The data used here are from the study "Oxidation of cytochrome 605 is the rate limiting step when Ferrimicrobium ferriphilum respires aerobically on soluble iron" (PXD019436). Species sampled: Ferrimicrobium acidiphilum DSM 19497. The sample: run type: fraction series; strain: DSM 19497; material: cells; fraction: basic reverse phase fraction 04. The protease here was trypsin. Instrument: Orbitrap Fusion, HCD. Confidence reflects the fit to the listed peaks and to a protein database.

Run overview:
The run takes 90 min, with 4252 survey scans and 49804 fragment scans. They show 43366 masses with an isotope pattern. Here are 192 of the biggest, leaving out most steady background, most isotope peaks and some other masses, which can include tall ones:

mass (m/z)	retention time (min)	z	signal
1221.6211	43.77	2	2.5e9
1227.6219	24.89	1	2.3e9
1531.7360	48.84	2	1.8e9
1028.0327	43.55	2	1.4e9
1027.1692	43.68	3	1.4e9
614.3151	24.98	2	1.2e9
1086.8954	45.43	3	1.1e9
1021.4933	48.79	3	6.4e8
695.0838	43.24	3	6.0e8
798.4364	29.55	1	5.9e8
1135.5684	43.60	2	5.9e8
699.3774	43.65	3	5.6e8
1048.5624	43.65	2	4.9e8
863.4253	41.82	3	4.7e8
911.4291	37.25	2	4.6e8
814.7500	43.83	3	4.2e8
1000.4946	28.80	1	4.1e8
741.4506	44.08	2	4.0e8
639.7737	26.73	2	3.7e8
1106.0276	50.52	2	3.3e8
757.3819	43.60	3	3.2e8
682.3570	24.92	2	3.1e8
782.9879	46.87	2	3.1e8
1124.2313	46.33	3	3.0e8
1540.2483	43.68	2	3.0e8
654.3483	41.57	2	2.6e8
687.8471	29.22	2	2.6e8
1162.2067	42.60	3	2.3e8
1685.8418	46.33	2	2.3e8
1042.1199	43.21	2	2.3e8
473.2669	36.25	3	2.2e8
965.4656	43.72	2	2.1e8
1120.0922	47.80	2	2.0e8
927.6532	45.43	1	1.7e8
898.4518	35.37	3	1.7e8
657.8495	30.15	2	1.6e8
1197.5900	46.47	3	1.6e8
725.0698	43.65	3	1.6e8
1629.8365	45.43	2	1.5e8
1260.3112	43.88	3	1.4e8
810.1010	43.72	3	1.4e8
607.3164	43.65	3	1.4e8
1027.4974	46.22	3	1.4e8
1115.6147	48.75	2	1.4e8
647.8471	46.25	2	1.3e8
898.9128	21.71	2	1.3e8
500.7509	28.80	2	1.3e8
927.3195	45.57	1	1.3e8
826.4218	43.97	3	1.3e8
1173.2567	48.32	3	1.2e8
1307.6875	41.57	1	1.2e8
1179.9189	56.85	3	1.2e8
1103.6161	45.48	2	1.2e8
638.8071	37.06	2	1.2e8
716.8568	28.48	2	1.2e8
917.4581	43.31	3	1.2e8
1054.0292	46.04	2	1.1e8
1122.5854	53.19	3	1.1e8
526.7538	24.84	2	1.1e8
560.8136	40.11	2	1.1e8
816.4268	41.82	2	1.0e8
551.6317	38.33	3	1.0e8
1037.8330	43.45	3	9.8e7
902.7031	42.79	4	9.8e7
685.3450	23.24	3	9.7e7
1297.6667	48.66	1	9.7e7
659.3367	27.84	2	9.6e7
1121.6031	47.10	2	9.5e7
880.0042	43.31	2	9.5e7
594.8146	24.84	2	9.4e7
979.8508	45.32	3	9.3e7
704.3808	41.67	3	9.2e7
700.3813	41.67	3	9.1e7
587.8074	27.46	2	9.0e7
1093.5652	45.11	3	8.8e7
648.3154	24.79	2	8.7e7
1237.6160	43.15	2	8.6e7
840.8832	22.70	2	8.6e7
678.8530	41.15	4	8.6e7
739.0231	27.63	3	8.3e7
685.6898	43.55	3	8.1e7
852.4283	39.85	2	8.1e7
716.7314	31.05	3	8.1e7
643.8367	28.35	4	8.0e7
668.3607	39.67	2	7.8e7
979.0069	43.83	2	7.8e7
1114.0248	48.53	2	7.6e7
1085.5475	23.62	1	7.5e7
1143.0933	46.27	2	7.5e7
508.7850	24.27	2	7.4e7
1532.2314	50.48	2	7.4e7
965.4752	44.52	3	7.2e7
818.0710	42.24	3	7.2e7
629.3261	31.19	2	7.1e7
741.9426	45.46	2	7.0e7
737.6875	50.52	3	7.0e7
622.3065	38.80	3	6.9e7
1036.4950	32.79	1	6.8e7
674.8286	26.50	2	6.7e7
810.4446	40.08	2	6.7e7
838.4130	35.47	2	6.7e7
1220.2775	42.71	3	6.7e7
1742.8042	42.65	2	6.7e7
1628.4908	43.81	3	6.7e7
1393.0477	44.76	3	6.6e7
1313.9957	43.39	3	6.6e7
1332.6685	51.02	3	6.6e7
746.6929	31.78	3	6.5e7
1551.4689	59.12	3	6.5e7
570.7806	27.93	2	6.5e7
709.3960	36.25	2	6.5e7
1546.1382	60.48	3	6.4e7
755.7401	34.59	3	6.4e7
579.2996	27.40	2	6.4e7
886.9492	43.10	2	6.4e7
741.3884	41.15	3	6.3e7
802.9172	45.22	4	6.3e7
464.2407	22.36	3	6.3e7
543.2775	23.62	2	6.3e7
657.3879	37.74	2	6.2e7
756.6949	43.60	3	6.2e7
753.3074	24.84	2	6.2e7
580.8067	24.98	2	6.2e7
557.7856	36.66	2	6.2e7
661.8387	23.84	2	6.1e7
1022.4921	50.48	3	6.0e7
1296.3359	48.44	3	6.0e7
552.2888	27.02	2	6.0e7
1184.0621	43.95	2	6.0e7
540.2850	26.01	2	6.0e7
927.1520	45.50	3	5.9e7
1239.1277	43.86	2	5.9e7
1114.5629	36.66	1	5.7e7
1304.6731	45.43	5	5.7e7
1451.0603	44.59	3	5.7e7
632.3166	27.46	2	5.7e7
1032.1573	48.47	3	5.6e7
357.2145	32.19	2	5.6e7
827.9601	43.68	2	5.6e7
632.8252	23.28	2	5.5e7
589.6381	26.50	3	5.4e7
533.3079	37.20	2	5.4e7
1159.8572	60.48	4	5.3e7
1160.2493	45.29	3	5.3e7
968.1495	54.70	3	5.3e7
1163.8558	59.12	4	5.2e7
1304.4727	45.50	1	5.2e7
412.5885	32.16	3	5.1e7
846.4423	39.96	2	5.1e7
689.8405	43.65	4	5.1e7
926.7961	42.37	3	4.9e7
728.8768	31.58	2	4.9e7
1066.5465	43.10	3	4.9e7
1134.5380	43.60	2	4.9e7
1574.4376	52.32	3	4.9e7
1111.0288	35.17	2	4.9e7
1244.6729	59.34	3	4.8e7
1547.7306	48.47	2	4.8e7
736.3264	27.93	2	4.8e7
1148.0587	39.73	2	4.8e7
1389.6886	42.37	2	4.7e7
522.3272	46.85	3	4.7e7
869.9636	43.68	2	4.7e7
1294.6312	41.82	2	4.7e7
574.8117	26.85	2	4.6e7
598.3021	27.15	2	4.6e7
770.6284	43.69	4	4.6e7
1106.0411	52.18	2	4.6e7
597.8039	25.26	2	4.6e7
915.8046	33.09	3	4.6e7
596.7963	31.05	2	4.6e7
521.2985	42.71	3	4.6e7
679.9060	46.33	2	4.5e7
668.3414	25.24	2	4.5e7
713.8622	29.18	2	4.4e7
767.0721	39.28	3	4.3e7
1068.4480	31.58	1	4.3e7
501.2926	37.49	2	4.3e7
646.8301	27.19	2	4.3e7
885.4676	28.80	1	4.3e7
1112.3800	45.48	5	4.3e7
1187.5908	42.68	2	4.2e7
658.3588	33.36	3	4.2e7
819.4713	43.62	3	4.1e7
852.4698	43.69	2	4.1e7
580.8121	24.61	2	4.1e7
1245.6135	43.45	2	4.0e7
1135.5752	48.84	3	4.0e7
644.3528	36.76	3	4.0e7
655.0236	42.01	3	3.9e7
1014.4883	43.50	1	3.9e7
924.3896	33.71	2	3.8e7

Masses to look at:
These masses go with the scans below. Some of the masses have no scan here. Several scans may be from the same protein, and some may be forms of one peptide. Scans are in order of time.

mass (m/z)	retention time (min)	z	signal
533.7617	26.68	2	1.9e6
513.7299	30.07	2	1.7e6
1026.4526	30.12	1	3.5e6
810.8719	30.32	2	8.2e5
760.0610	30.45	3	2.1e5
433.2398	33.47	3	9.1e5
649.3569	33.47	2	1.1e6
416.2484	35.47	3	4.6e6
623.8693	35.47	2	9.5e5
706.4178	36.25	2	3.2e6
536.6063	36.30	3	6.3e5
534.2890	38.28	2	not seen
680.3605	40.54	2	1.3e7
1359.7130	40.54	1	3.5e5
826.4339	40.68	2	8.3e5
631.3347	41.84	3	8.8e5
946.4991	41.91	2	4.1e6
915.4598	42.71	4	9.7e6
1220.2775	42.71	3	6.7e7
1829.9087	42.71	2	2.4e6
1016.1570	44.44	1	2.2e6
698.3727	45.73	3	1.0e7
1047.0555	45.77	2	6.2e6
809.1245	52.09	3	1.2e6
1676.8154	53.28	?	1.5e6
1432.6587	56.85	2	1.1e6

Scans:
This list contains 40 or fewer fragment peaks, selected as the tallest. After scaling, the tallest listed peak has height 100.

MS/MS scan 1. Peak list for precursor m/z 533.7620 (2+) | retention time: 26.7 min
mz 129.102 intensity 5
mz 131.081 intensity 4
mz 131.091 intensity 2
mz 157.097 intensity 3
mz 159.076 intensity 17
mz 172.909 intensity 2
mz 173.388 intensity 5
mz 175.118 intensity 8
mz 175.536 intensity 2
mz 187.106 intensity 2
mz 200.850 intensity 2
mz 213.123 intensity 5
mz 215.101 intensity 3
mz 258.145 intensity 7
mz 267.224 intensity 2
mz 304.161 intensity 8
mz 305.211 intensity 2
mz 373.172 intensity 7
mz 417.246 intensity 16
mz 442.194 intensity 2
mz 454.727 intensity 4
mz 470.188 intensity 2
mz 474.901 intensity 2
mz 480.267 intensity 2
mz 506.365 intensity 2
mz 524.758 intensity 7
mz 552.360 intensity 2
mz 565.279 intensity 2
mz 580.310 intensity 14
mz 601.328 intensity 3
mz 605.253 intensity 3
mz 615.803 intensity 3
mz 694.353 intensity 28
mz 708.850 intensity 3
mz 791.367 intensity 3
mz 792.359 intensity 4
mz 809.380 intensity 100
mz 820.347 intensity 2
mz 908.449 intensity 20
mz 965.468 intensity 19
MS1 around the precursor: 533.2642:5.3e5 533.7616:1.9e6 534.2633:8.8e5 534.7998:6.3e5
Top candidate: TGVDNYLER
How sure: 0.99
Protein: DUF885 domain-containing protein (FEAC_28530, A0A0D8FQJ5)
Fragment assignments: 175.118 -> y1, 304.161 -> y2, 417.246 -> y3, 580.310 -> y4, 694.353 -> y5, 809.380 -> y6, 908.449 -> y7, 454.727 -> y7(2+), 965.468 -> y8, 159.076 -> b2, 258.145 -> b3, 373.172 -> b4, 791.367 -> y6-H2O, 792.359 -> y6-NH3, 470.188 -> b5-NH3, 131.081 -> a2, 524.758 -> prec-H2O(2+), 129.102 -> int. GV-CO, 157.097 -> int. GV, 187.106 -> int. VD-CO, 215.101 -> int. VD

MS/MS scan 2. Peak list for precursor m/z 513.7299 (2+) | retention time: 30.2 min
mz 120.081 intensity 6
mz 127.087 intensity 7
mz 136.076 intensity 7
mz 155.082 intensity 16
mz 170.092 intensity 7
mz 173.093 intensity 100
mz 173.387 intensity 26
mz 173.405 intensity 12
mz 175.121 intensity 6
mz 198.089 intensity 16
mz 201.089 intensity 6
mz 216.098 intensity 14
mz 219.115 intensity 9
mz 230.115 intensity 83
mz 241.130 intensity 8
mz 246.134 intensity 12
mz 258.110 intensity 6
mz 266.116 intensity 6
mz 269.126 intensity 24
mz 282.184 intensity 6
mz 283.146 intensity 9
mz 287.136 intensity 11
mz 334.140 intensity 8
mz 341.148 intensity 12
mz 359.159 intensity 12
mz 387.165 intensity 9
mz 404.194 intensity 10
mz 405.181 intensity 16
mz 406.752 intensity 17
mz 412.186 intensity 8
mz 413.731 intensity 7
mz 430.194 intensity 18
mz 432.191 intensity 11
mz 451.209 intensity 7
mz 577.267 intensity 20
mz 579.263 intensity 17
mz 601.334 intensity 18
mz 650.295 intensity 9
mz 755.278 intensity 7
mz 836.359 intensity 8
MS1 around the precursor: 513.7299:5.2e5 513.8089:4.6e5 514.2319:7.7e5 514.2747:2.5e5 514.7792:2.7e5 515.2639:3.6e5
Top candidate: GGTAYFAEGPG
How sure: 0.99
Protein: Periplasmic oligopeptide-binding protein (oppA, A0A0D8FXN5)
Fragment assignments: 173.093 -> y2, 230.115 -> y3, 359.159 -> y4, 430.194 -> y5, 577.267 -> y6, 216.098 -> b3, 287.136 -> b4, 155.082 -> y2-H2O, 341.148 -> y4-H2O, 412.186 -> y5-H2O, 198.089 -> b3-H2O, 269.126 -> b4-H2O, 432.191 -> b5-H2O, 579.263 -> b6-H2O, 650.295 -> b7-H2O, 836.359 -> b9-H2O, 201.089 -> int. AE, 219.115 -> int. FA, 258.110 -> int. AEG, 405.181 -> int. FAEG, 120.081 -> Imm-F, 136.076 -> Imm-Y

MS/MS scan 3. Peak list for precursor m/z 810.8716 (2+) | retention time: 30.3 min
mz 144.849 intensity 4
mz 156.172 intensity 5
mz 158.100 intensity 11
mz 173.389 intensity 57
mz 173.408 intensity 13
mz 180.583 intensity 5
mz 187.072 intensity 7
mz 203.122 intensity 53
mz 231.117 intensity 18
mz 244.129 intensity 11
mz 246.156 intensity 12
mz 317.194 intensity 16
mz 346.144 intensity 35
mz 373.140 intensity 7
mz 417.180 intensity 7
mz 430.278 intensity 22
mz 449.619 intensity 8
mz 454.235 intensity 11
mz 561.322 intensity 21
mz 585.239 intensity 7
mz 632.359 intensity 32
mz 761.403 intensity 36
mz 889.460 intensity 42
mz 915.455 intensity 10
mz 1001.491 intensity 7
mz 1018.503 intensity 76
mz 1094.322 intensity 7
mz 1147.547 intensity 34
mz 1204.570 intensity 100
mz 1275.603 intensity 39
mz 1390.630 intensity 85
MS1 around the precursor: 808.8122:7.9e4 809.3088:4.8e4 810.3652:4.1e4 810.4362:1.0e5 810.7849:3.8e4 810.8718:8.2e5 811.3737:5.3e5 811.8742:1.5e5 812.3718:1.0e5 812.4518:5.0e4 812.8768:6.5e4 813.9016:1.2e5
Top candidate: MVDAGQ[+0.9840]EQEAMLAAR
How sure: 0.99
Protein: Translation initiation factor IF-2 (infB, A0A0D8FYI4)
Fragment assignments: 246.156 -> y2, 317.194 -> y3, 430.278 -> y4, 561.322 -> y5, 632.359 -> y6, 761.403 -> y7, 889.460 -> y8, 1018.503 -> y9, 1147.547 -> y10, 1204.570 -> y11, 1275.603 -> y12, 1390.630 -> y13, 231.117 -> b2, 346.144 -> b3, 417.180 -> b4, 585.239 -> b6-H2O, 203.122 -> a2, 187.072 -> int. DA, 373.140 -> int. DAGQ[+0.9840]

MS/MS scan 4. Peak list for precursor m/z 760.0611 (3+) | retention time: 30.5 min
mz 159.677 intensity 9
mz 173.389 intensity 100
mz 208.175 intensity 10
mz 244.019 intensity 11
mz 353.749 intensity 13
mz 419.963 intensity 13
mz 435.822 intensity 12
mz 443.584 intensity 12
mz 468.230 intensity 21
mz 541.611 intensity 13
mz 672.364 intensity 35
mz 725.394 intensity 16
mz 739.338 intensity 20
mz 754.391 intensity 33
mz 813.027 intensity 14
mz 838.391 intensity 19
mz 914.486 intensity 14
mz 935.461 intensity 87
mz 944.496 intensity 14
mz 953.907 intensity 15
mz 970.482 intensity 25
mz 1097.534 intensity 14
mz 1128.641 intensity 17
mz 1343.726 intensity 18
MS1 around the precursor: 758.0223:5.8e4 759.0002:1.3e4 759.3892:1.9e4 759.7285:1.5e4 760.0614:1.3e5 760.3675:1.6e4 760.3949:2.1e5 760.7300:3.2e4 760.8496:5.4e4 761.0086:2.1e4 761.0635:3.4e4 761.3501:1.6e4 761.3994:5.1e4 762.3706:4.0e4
Top candidate: KAELNTSLSLANTPVYSNNNK
How sure: 0.90
Protein: Periplasmic oligopeptide-binding protein (oppA, A0A0D8FXN5)
Fragment assignments: 739.338 -> y6, 838.391 -> y7, 935.461 -> y8, 468.230 -> y8(2+), 944.496 -> b9, 1128.641 -> b11, 1343.726 -> b13, 672.364 -> b13(2+), 754.391 -> prec-NH3(3+)

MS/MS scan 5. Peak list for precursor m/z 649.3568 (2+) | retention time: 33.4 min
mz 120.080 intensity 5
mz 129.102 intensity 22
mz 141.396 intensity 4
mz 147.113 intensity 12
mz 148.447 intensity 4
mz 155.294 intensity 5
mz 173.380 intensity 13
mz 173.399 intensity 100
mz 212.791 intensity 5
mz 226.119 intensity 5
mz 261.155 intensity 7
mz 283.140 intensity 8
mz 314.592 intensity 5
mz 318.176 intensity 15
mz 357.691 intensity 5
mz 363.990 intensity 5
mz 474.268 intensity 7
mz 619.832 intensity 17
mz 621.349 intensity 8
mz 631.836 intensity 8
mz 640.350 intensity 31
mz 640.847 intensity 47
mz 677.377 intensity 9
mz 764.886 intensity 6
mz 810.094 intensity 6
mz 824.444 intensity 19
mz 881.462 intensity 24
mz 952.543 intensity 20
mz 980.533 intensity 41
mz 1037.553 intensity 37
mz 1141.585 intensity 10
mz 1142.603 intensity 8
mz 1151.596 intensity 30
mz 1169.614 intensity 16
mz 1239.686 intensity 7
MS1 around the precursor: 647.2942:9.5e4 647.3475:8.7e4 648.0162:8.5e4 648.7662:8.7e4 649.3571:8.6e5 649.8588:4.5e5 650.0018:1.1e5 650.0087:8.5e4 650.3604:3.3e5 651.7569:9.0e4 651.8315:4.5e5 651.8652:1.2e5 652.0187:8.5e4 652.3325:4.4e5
Top candidate: RPLYFFGVGNK
How sure: 0.99
Protein: Periplasmic oligopeptide-binding protein (oppA, A0A0D8FXN5)
Fragment assignments: 147.113 -> y1, 261.155 -> y2, 318.176 -> y3, 474.268 -> y5, 677.377 -> b5, 824.444 -> b6, 881.462 -> b7, 980.533 -> b8, 1037.553 -> b9, 1151.596 -> b10, 129.102 -> y1-H2O, 952.543 -> a8, 640.350 -> prec-H2O(2+), 640.847 -> prec-NH3(2+), 120.080 -> Imm-F

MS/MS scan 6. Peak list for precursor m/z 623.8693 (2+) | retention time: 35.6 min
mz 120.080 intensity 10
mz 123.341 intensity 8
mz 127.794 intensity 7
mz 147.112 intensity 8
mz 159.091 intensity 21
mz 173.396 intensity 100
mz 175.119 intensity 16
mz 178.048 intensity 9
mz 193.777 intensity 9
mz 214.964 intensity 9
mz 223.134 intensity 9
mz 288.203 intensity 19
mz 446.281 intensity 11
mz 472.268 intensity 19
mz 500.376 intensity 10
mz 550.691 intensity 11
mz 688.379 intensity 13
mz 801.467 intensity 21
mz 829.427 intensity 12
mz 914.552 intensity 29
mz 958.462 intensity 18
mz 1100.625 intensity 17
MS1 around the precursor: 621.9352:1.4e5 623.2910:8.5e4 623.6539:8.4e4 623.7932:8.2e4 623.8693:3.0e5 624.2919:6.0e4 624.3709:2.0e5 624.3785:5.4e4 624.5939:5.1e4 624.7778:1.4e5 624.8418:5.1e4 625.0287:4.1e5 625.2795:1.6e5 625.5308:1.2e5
Top candidate: FLRDGVILWK
How sure: 0.90
Protein: Translation initiation factor IF-2 (infB, A0A0D8FYI4)
Fragment assignments: 147.112 -> y1, 446.281 -> y3, 688.379 -> b6, 801.467 -> b7, 914.552 -> b8, 1100.625 -> b9, 120.080 -> Imm-F, 159.091 -> Imm-W

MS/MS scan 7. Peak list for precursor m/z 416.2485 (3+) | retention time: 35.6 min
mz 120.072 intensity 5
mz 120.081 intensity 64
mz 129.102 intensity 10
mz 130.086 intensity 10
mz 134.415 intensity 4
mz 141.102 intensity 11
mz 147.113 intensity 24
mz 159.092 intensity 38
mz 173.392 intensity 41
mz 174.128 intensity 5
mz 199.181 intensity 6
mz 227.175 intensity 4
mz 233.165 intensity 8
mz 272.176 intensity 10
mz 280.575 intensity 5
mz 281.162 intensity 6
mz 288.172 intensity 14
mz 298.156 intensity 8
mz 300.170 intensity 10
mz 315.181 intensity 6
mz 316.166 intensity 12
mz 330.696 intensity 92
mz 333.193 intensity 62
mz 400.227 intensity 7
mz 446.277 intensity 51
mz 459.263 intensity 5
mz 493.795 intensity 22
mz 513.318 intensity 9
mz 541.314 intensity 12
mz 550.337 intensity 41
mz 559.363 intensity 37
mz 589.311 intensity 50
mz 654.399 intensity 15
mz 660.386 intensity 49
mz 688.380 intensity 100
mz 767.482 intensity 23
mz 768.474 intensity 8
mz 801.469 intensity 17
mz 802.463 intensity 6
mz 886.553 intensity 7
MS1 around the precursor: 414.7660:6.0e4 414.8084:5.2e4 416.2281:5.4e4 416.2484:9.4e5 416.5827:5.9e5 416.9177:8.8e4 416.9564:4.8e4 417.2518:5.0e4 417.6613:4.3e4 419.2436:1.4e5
Same neutral mass as scan 6, in a different charge state and at about the same time. Shared peaks include scan 6's b6, b7, y1 and y3.
Top candidate: FLRDGVILWK
How sure: 0.99
Protein: Translation initiation factor IF-2 (infB, A0A0D8FYI4)
Fragment assignments: 147.113 -> y1, 333.193 -> y2, 446.277 -> y3, 559.363 -> y4, 493.795 -> y8(2+), 550.337 -> y9(2+), 589.311 -> b5, 688.380 -> b6, 801.469 -> b7, 129.102 -> y1-H2O, 130.086 -> y1-NH3, 315.181 -> y2-H2O, 316.166 -> y2-NH3, 233.165 -> a2, 660.386 -> a6, 199.181 -> int. IL-CO, 227.175 -> int. IL, 272.176 -> int. LW-CO, 300.170 -> int. LW, 120.081 -> Imm-F, 159.092 -> Imm-W

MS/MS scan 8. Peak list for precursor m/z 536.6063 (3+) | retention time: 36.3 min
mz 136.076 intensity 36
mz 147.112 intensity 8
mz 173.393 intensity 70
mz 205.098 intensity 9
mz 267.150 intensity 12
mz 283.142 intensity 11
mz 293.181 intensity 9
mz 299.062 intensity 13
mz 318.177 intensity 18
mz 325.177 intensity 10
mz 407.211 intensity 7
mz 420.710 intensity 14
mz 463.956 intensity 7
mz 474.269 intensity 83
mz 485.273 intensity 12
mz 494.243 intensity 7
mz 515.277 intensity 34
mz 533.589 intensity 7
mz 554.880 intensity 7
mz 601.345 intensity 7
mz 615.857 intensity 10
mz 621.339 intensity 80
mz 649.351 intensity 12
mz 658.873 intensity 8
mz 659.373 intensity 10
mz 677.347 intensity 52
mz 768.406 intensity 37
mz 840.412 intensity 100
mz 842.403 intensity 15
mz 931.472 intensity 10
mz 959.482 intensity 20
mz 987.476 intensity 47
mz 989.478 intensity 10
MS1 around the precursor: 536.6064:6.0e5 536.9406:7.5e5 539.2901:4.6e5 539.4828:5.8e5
Compared with scan 5, the neutral mass is about 310.10 Da heavier. Recurring here: that scan's y1, y3 and y5. Moved by the same mass: that scan's b5 to 987.476 (b7 here).
Top candidate: M[+15.9949]YRPLYFFGVGNK
How sure: 0.98
Protein: Periplasmic oligopeptide-binding protein (oppA, A0A0D8FXN5)
Fragment assignments: 147.112 -> y1, 318.177 -> y3, 474.269 -> y5, 621.339 -> y6, 768.406 -> y7, 931.472 -> y8, 649.351 -> y11(2+), 677.347 -> b5, 840.412 -> b6, 420.710 -> b6(2+), 987.476 -> b7, 494.243 -> b7(2+), 959.482 -> a7, 515.277 -> prec-CH4SO(3+), 205.098 -> int. FG, 136.076 -> Imm-Y

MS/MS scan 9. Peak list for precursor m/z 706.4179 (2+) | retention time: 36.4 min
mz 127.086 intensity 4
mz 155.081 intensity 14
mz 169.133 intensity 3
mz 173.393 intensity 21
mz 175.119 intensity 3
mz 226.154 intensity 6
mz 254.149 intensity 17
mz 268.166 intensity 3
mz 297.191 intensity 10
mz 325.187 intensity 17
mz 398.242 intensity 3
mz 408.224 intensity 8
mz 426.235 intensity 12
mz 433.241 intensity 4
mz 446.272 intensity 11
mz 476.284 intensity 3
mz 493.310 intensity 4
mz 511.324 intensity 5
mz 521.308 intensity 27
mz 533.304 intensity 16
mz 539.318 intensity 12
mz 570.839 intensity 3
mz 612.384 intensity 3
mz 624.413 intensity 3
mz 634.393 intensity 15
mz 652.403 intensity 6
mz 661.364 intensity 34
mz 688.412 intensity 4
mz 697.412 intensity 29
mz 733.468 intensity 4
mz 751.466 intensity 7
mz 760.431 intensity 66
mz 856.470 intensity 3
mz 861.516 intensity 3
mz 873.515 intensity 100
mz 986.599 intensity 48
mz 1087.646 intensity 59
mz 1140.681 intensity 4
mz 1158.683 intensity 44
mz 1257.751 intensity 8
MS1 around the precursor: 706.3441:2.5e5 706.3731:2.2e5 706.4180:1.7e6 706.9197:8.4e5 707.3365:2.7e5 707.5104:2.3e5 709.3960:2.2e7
Top candidate: GPVATILVQSGTLR
How sure: 0.99
Protein: Translation initiation factor IF-2 (infB, A0A0D8FYI4)
Fragment assignments: 175.119 -> y1, 446.272 -> y4, 533.304 -> y5, 661.364 -> y6, 760.431 -> y7, 873.515 -> y8, 986.599 -> y9, 1087.646 -> y10, 1158.683 -> y11, 1257.751 -> y12, 155.081 -> b2, 254.149 -> b3, 325.187 -> b4, 426.235 -> b5, 539.318 -> b6, 652.403 -> b7, 751.466 -> b8, 1140.681 -> y11-H2O, 570.839 -> y11-H2O(2+), 408.224 -> b5-H2O, 521.308 -> b6-H2O, 634.393 -> b7-H2O, 861.516 -> b9-H2O, 127.086 -> a2, 226.154 -> a3, 297.191 -> a4, 398.242 -> a5, 511.324 -> a6, 697.412 -> prec-H2O(2+), 268.166 -> int. PVA

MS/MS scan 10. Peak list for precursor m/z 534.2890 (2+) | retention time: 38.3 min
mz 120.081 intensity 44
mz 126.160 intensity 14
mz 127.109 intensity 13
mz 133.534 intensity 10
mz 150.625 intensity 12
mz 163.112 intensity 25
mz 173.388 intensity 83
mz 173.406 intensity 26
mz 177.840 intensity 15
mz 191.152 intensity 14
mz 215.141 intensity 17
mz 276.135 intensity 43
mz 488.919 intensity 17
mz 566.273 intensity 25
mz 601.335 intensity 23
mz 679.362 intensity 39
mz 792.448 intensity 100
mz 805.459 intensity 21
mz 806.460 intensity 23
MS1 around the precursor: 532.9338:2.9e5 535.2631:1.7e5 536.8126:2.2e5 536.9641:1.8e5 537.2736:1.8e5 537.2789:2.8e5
Top candidate: FQILMYRP
How sure: 0.80
Competing matches: anything else - 0.20
Protein: Periplasmic oligopeptide-binding protein (oppA, A0A0D8FXN5), if the peptide is right
Fragment assignments: 566.273 -> y4, 679.362 -> y5, 792.448 -> y6, 276.135 -> b2, 120.081 -> Imm-F

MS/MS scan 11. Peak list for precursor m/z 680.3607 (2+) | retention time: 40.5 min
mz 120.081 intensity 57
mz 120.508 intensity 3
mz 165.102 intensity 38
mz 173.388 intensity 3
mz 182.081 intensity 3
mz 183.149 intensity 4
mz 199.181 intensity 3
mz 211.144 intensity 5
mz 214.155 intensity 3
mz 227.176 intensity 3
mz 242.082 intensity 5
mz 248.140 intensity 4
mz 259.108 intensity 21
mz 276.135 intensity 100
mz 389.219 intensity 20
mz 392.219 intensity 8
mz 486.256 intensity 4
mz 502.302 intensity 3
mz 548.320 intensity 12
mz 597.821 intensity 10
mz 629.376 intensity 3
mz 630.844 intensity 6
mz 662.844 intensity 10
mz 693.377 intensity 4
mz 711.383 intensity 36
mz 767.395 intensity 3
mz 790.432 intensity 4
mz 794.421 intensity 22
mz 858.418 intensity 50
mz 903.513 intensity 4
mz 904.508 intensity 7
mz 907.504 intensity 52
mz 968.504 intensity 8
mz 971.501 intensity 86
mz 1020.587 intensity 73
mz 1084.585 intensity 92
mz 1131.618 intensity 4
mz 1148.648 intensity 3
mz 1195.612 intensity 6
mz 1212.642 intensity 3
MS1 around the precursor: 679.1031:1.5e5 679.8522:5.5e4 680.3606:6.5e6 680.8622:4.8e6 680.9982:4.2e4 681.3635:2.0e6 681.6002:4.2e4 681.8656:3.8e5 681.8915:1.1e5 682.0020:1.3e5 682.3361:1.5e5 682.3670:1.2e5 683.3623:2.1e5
Top candidate: FQILM[+15.9949]YRPLY
How sure: 0.99
Protein: Periplasmic oligopeptide-binding protein (oppA, A0A0D8FXN5)
Fragment assignments: 182.081 -> y1, 392.219 -> y3, 548.320 -> y4, 711.383 -> y5, 858.418 -> y6, 971.501 -> y7, 486.256 -> y7(2+), 1084.585 -> y8, 1212.642 -> y9, 276.135 -> b2, 389.219 -> b3, 502.302 -> b4, 968.504 -> b7, 794.421 -> y6-CH4SO, 907.504 -> y7-CH4SO, 1020.587 -> y8-CH4SO, 1148.648 -> y9-CH4SO, 1195.612 -> y9-NH3, 259.108 -> b2-NH3, 904.508 -> b7-CH4SO, 248.140 -> a2, 183.149 -> int. PL-CO, 199.181 -> int. IL-CO, 211.144 -> int. PL, 227.176 -> int. IL, 120.081 -> Imm-F

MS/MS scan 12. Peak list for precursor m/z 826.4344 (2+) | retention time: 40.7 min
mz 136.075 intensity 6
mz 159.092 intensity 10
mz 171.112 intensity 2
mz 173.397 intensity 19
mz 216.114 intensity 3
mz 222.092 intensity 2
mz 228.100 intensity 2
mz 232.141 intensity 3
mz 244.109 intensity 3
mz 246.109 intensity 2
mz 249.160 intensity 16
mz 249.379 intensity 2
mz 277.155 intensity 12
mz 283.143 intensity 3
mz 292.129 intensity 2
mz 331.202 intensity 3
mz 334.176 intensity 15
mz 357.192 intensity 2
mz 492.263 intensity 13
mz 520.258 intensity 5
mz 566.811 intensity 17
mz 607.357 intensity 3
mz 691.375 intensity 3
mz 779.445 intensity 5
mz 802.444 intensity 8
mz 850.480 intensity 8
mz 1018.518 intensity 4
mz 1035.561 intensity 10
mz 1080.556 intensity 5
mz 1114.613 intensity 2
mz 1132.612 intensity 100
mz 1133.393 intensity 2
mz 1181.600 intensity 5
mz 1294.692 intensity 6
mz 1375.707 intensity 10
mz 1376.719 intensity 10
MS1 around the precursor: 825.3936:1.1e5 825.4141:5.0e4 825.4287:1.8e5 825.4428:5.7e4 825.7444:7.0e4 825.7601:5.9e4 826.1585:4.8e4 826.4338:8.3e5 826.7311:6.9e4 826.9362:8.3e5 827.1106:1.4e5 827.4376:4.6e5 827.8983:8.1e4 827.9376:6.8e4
Top candidate: YIGWPGQATAYLVGR
How sure: 0.99
Protein: DUF885 domain-containing protein (FEAC_28530, A0A0D8FQJ5)
Fragment assignments: 232.141 -> y2, 607.357 -> y5, 779.445 -> y7, 850.480 -> y8, 1035.561 -> y10, 1132.612 -> y11, 566.811 -> y11(2+), 1375.707 -> y13, 277.155 -> b2, 334.176 -> b3, 520.258 -> b4, 249.160 -> a2, 492.263 -> a4, 171.112 -> int. IG, 216.114 -> int. GW-CO, 244.109 -> int. GW, 283.143 -> int. PGQ, 357.192 -> int. IGW, 136.075 -> Imm-Y, 159.092 -> Imm-W, 1376.719 -> y13 M+1

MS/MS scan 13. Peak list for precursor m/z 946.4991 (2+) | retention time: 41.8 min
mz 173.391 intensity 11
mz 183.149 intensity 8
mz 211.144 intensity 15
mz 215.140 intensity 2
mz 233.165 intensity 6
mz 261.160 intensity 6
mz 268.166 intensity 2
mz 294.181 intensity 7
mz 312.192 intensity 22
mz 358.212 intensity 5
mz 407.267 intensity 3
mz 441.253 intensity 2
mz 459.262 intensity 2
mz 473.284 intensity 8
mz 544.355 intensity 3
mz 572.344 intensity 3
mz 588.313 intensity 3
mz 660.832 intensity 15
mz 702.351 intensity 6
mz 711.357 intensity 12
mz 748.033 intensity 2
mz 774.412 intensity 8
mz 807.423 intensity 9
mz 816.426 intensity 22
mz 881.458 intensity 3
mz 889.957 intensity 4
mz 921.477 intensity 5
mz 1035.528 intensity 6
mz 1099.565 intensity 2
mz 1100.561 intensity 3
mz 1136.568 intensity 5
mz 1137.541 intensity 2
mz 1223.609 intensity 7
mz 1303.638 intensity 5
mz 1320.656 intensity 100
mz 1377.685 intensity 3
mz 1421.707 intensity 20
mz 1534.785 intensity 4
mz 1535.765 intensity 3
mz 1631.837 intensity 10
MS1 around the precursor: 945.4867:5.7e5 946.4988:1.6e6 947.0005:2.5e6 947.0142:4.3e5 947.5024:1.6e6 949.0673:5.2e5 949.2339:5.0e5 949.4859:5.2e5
Top candidate: IFPLTPSTNFSVDNLAR
How sure: 0.99
Protein: Periplasmic oligopeptide-binding protein (oppA, A0A0D8FXN5)
Fragment assignments: 473.284 -> y4, 588.313 -> y5, 774.412 -> y7, 921.477 -> y8, 1035.528 -> y9, 1136.568 -> y10, 1223.609 -> y11, 1320.656 -> y12, 660.832 -> y12(2+), 1421.707 -> y13, 711.357 -> y13(2+), 1534.785 -> y14, 1631.837 -> y15, 816.426 -> y15(2+), 889.957 -> y16(2+), 261.160 -> b2, 358.212 -> b3, 572.344 -> b5, 1303.638 -> y12-NH3, 702.351 -> y13-H2O(2+), 807.423 -> y15-H2O(2+), 881.458 -> y16-NH3(2+), 233.165 -> a2, 183.149 -> int. PL-CO, 211.144 -> int. PL, 215.140 -> int. LT, 294.181 -> int. PLT-H2O, 312.192 -> int. PLT, 459.262 -> int. FPLT

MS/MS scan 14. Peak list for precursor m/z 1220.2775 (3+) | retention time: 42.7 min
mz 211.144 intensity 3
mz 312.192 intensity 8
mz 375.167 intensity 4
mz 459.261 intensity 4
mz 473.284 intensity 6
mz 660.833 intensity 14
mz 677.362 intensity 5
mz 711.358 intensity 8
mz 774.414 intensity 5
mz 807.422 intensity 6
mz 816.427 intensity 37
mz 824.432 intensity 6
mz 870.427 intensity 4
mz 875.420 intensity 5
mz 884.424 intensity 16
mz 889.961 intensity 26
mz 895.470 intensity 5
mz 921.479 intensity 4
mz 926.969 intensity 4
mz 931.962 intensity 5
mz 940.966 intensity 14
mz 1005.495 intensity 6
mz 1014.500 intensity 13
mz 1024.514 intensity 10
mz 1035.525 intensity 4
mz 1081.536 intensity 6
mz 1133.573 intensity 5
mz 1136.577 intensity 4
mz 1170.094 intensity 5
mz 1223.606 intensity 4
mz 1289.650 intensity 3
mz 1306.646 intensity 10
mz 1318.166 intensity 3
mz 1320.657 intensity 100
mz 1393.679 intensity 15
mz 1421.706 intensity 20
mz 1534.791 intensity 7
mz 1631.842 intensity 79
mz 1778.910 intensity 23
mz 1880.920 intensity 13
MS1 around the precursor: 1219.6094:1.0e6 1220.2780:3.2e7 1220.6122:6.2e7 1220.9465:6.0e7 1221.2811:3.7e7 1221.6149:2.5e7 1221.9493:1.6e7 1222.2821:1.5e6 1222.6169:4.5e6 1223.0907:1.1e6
Compared with scan 13, this peptide measures about 1766.83 Da heavier. Recurring here: that scan's y12, y12(2+), y13, y13(2+), y14, y15, y15(2+) and y16(2+).
Top candidate: VKGGTAYFAEGPGASPNYIFPLTPSTNFSVDNLAR
How sure: 0.99
Protein: Periplasmic oligopeptide-binding protein (oppA, A0A0D8FXN5)
Fragment assignments: 473.284 -> y4, 774.414 -> y7, 921.479 -> y8, 1035.525 -> y9, 1136.577 -> y10, 1223.606 -> y11, 1320.657 -> y12, 660.833 -> y12(2+), 1421.706 -> y13, 711.358 -> y13(2+), 1534.791 -> y14, 1631.842 -> y15, 816.427 -> y15(2+), 1778.910 -> y16, 889.961 -> y16(2+), 1133.573 -> y20(2+), 1289.650 -> y24(2+), 1318.166 -> y25(2+), 677.362 -> b7, 824.432 -> b8, 895.470 -> b9, 1024.514 -> b10, 1081.536 -> b11, 1306.646 -> b14, 1393.679 -> b15, 884.424 -> b18(2+), 1880.920 -> b19, 940.966 -> b19(2+), 1014.500 -> b20(2+), 1170.094 -> b23(2+), 807.422 -> y15-H2O(2+), 211.144 -> b2-NH3, 875.420 -> b18-H2O(2+), 931.962 -> b19-H2O(2+), 1005.495 -> b20-H2O(2+), 312.192 -> int. PLT, 375.167 -> int. PNY, 459.261 -> int. FPLT

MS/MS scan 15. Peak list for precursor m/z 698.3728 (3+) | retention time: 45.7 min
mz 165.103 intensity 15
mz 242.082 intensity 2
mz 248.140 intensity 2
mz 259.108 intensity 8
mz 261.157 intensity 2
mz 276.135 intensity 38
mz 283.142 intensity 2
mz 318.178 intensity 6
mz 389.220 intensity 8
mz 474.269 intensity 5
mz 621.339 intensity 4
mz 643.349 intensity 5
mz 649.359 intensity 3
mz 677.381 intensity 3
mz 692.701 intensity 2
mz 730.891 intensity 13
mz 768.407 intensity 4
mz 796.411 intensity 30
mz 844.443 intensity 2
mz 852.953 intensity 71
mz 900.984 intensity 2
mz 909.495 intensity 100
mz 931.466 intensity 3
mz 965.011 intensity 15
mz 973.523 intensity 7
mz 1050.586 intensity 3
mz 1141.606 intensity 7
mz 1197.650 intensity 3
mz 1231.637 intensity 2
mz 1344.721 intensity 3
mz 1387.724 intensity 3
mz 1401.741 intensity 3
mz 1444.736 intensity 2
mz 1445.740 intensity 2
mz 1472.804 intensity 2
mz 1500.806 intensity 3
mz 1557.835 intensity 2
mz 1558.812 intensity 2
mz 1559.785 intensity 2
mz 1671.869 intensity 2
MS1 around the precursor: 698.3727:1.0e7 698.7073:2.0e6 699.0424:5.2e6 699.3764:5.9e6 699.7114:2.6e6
Relative to scan 5, the neutral mass is about 795.40 Da heavier. Shared peaks include scan 5's y2, y3 and y5.
Top candidate: FQILMYRPLYFFGVGNK
How sure: 0.99
Protein: Periplasmic oligopeptide-binding protein (oppA, A0A0D8FXN5)
Fragment assignments: 261.157 -> y2, 318.178 -> y3, 474.269 -> y5, 621.339 -> y6, 768.407 -> y7, 931.466 -> y8, 1141.606 -> y10, 649.359 -> y11(2+), 730.891 -> y12(2+), 852.953 -> y14(2+), 909.495 -> y15(2+), 973.523 -> y16(2+), 276.135 -> b2, 389.220 -> b3, 796.411 -> b6, 844.443 -> y14-NH3(2+), 900.984 -> y15-NH3(2+), 259.108 -> b2-NH3, 248.140 -> a2, 692.701 -> prec-NH3(3+)

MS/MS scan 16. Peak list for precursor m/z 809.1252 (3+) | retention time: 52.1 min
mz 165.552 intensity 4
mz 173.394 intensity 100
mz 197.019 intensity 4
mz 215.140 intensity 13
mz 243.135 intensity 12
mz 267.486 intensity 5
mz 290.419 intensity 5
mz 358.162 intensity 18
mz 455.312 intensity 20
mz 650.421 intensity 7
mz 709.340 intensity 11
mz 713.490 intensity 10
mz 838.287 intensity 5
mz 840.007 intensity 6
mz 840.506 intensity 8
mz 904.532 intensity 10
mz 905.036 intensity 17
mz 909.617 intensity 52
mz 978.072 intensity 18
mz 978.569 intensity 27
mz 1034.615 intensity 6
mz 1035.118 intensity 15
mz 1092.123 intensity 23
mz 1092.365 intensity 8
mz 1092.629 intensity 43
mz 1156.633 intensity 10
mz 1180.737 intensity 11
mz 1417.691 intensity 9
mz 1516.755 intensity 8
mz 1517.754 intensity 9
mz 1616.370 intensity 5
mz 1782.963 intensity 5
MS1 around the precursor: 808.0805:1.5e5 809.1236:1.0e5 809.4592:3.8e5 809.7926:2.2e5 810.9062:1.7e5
Top candidate: LEDLFEQIQ[+0.9840]KGDVPVLNIILK
How sure: 0.50
Competing matches: LEDLFEQ[+0.9840]IQKGDVPVLNIILK - 0.45
The doubt is over which residue is modified.
Protein: Translation initiation factor IF-2 (infB, A0A0D8FYI4)
Fragment assignments for the first candidate: 713.490 -> y6, 909.617 -> y8, 455.312 -> y8(2+), 1180.737 -> y11, 840.007 -> y15(2+), 904.532 -> y16(2+), 978.072 -> y17(2+), 1034.615 -> y18(2+), 1092.123 -> y19(2+), 1156.633 -> y20(2+), 243.135 -> b2, 358.162 -> b3, 1417.691 -> b12, 709.340 -> b12(2+), 1516.755 -> b13, 215.140 -> a2, 650.421 -> int. PVLNII, 840.506 -> y15(2+) M+1, 905.036 -> y16(2+) M+1, 978.569 -> y17(2+) M+1, 1035.118 -> y18(2+) M+1, 1092.629 -> y19(2+) M+1, 1517.754 -> b13 M+1

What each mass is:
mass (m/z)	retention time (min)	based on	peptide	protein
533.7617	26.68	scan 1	TGVDNYLER	DUF885 domain-containing protein (A0A0D8FQJ5)
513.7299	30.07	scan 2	GGTAYFAEGPG	oppA
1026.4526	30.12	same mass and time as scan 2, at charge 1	GGTAYFAEGPG	oppA
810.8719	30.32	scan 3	MVDAGQ[+0.9840]EQEAMLAAR	infB
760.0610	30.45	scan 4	KAELNTSLSLANTPVYSNNNK	oppA
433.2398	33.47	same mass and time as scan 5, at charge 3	RPLYFFGVGNK	oppA
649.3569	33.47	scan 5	RPLYFFGVGNK	oppA
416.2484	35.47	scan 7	FLRDGVILWK	infB
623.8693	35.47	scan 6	FLRDGVILWK	infB
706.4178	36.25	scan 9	GPVATILVQSGTLR	infB
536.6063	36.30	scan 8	M[+15.9949]YRPLYFFGVGNK	oppA
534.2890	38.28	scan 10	FQILMYRP (uncertain)	oppA, if the peptide is right
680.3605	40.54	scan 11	FQILM[+15.9949]YRPLY	oppA
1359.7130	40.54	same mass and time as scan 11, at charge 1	FQILM[+15.9949]YRPLY	oppA
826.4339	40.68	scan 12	YIGWPGQATAYLVGR	DUF885 domain-containing protein (A0A0D8FQJ5)
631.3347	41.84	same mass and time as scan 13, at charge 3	IFPLTPSTNFSVDNLAR	oppA
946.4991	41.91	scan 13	IFPLTPSTNFSVDNLAR	oppA
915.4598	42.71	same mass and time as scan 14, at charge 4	VKGGTAYFAEGPGASPNYIFPLTPSTNFSVDNLAR	oppA
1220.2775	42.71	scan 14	VKGGTAYFAEGPGASPNYIFPLTPSTNFSVDNLAR	oppA
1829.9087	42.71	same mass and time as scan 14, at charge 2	VKGGTAYFAEGPGASPNYIFPLTPSTNFSVDNLAR	oppA
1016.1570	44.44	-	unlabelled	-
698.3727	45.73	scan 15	FQILMYRPLYFFGVGNK	oppA
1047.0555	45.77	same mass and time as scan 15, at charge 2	FQILMYRPLYFFGVGNK	oppA
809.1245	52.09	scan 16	LEDLFEQIQ[+0.9840]KGDVPVLNIILK (site uncertain)	infB
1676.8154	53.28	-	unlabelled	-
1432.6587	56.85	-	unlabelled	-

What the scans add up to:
- Scans 1 and 12: 2 peptides of DUF885 domain-containing protein (FEAC_28530, A0A0D8FQJ5). These scans cover residues 131-139 and 504-518 of its 570 residues.
- Scans 2, 4, 5, 8, 11, 13, 14 and 15: 8 peptides of Periplasmic oligopeptide-binding protein (oppA, A0A0D8FXN5). These scans cover residues 54-125 of its 626 residues. Scan 10 may belong here too.
- Scans 3, 6, 7, 9 and 16: 4 peptides of Translation initiation factor IF-2 (infB, A0A0D8FYI4). These scans cover residues 387-401, 606-619, 705-725 and 861-870 of its 919 residues.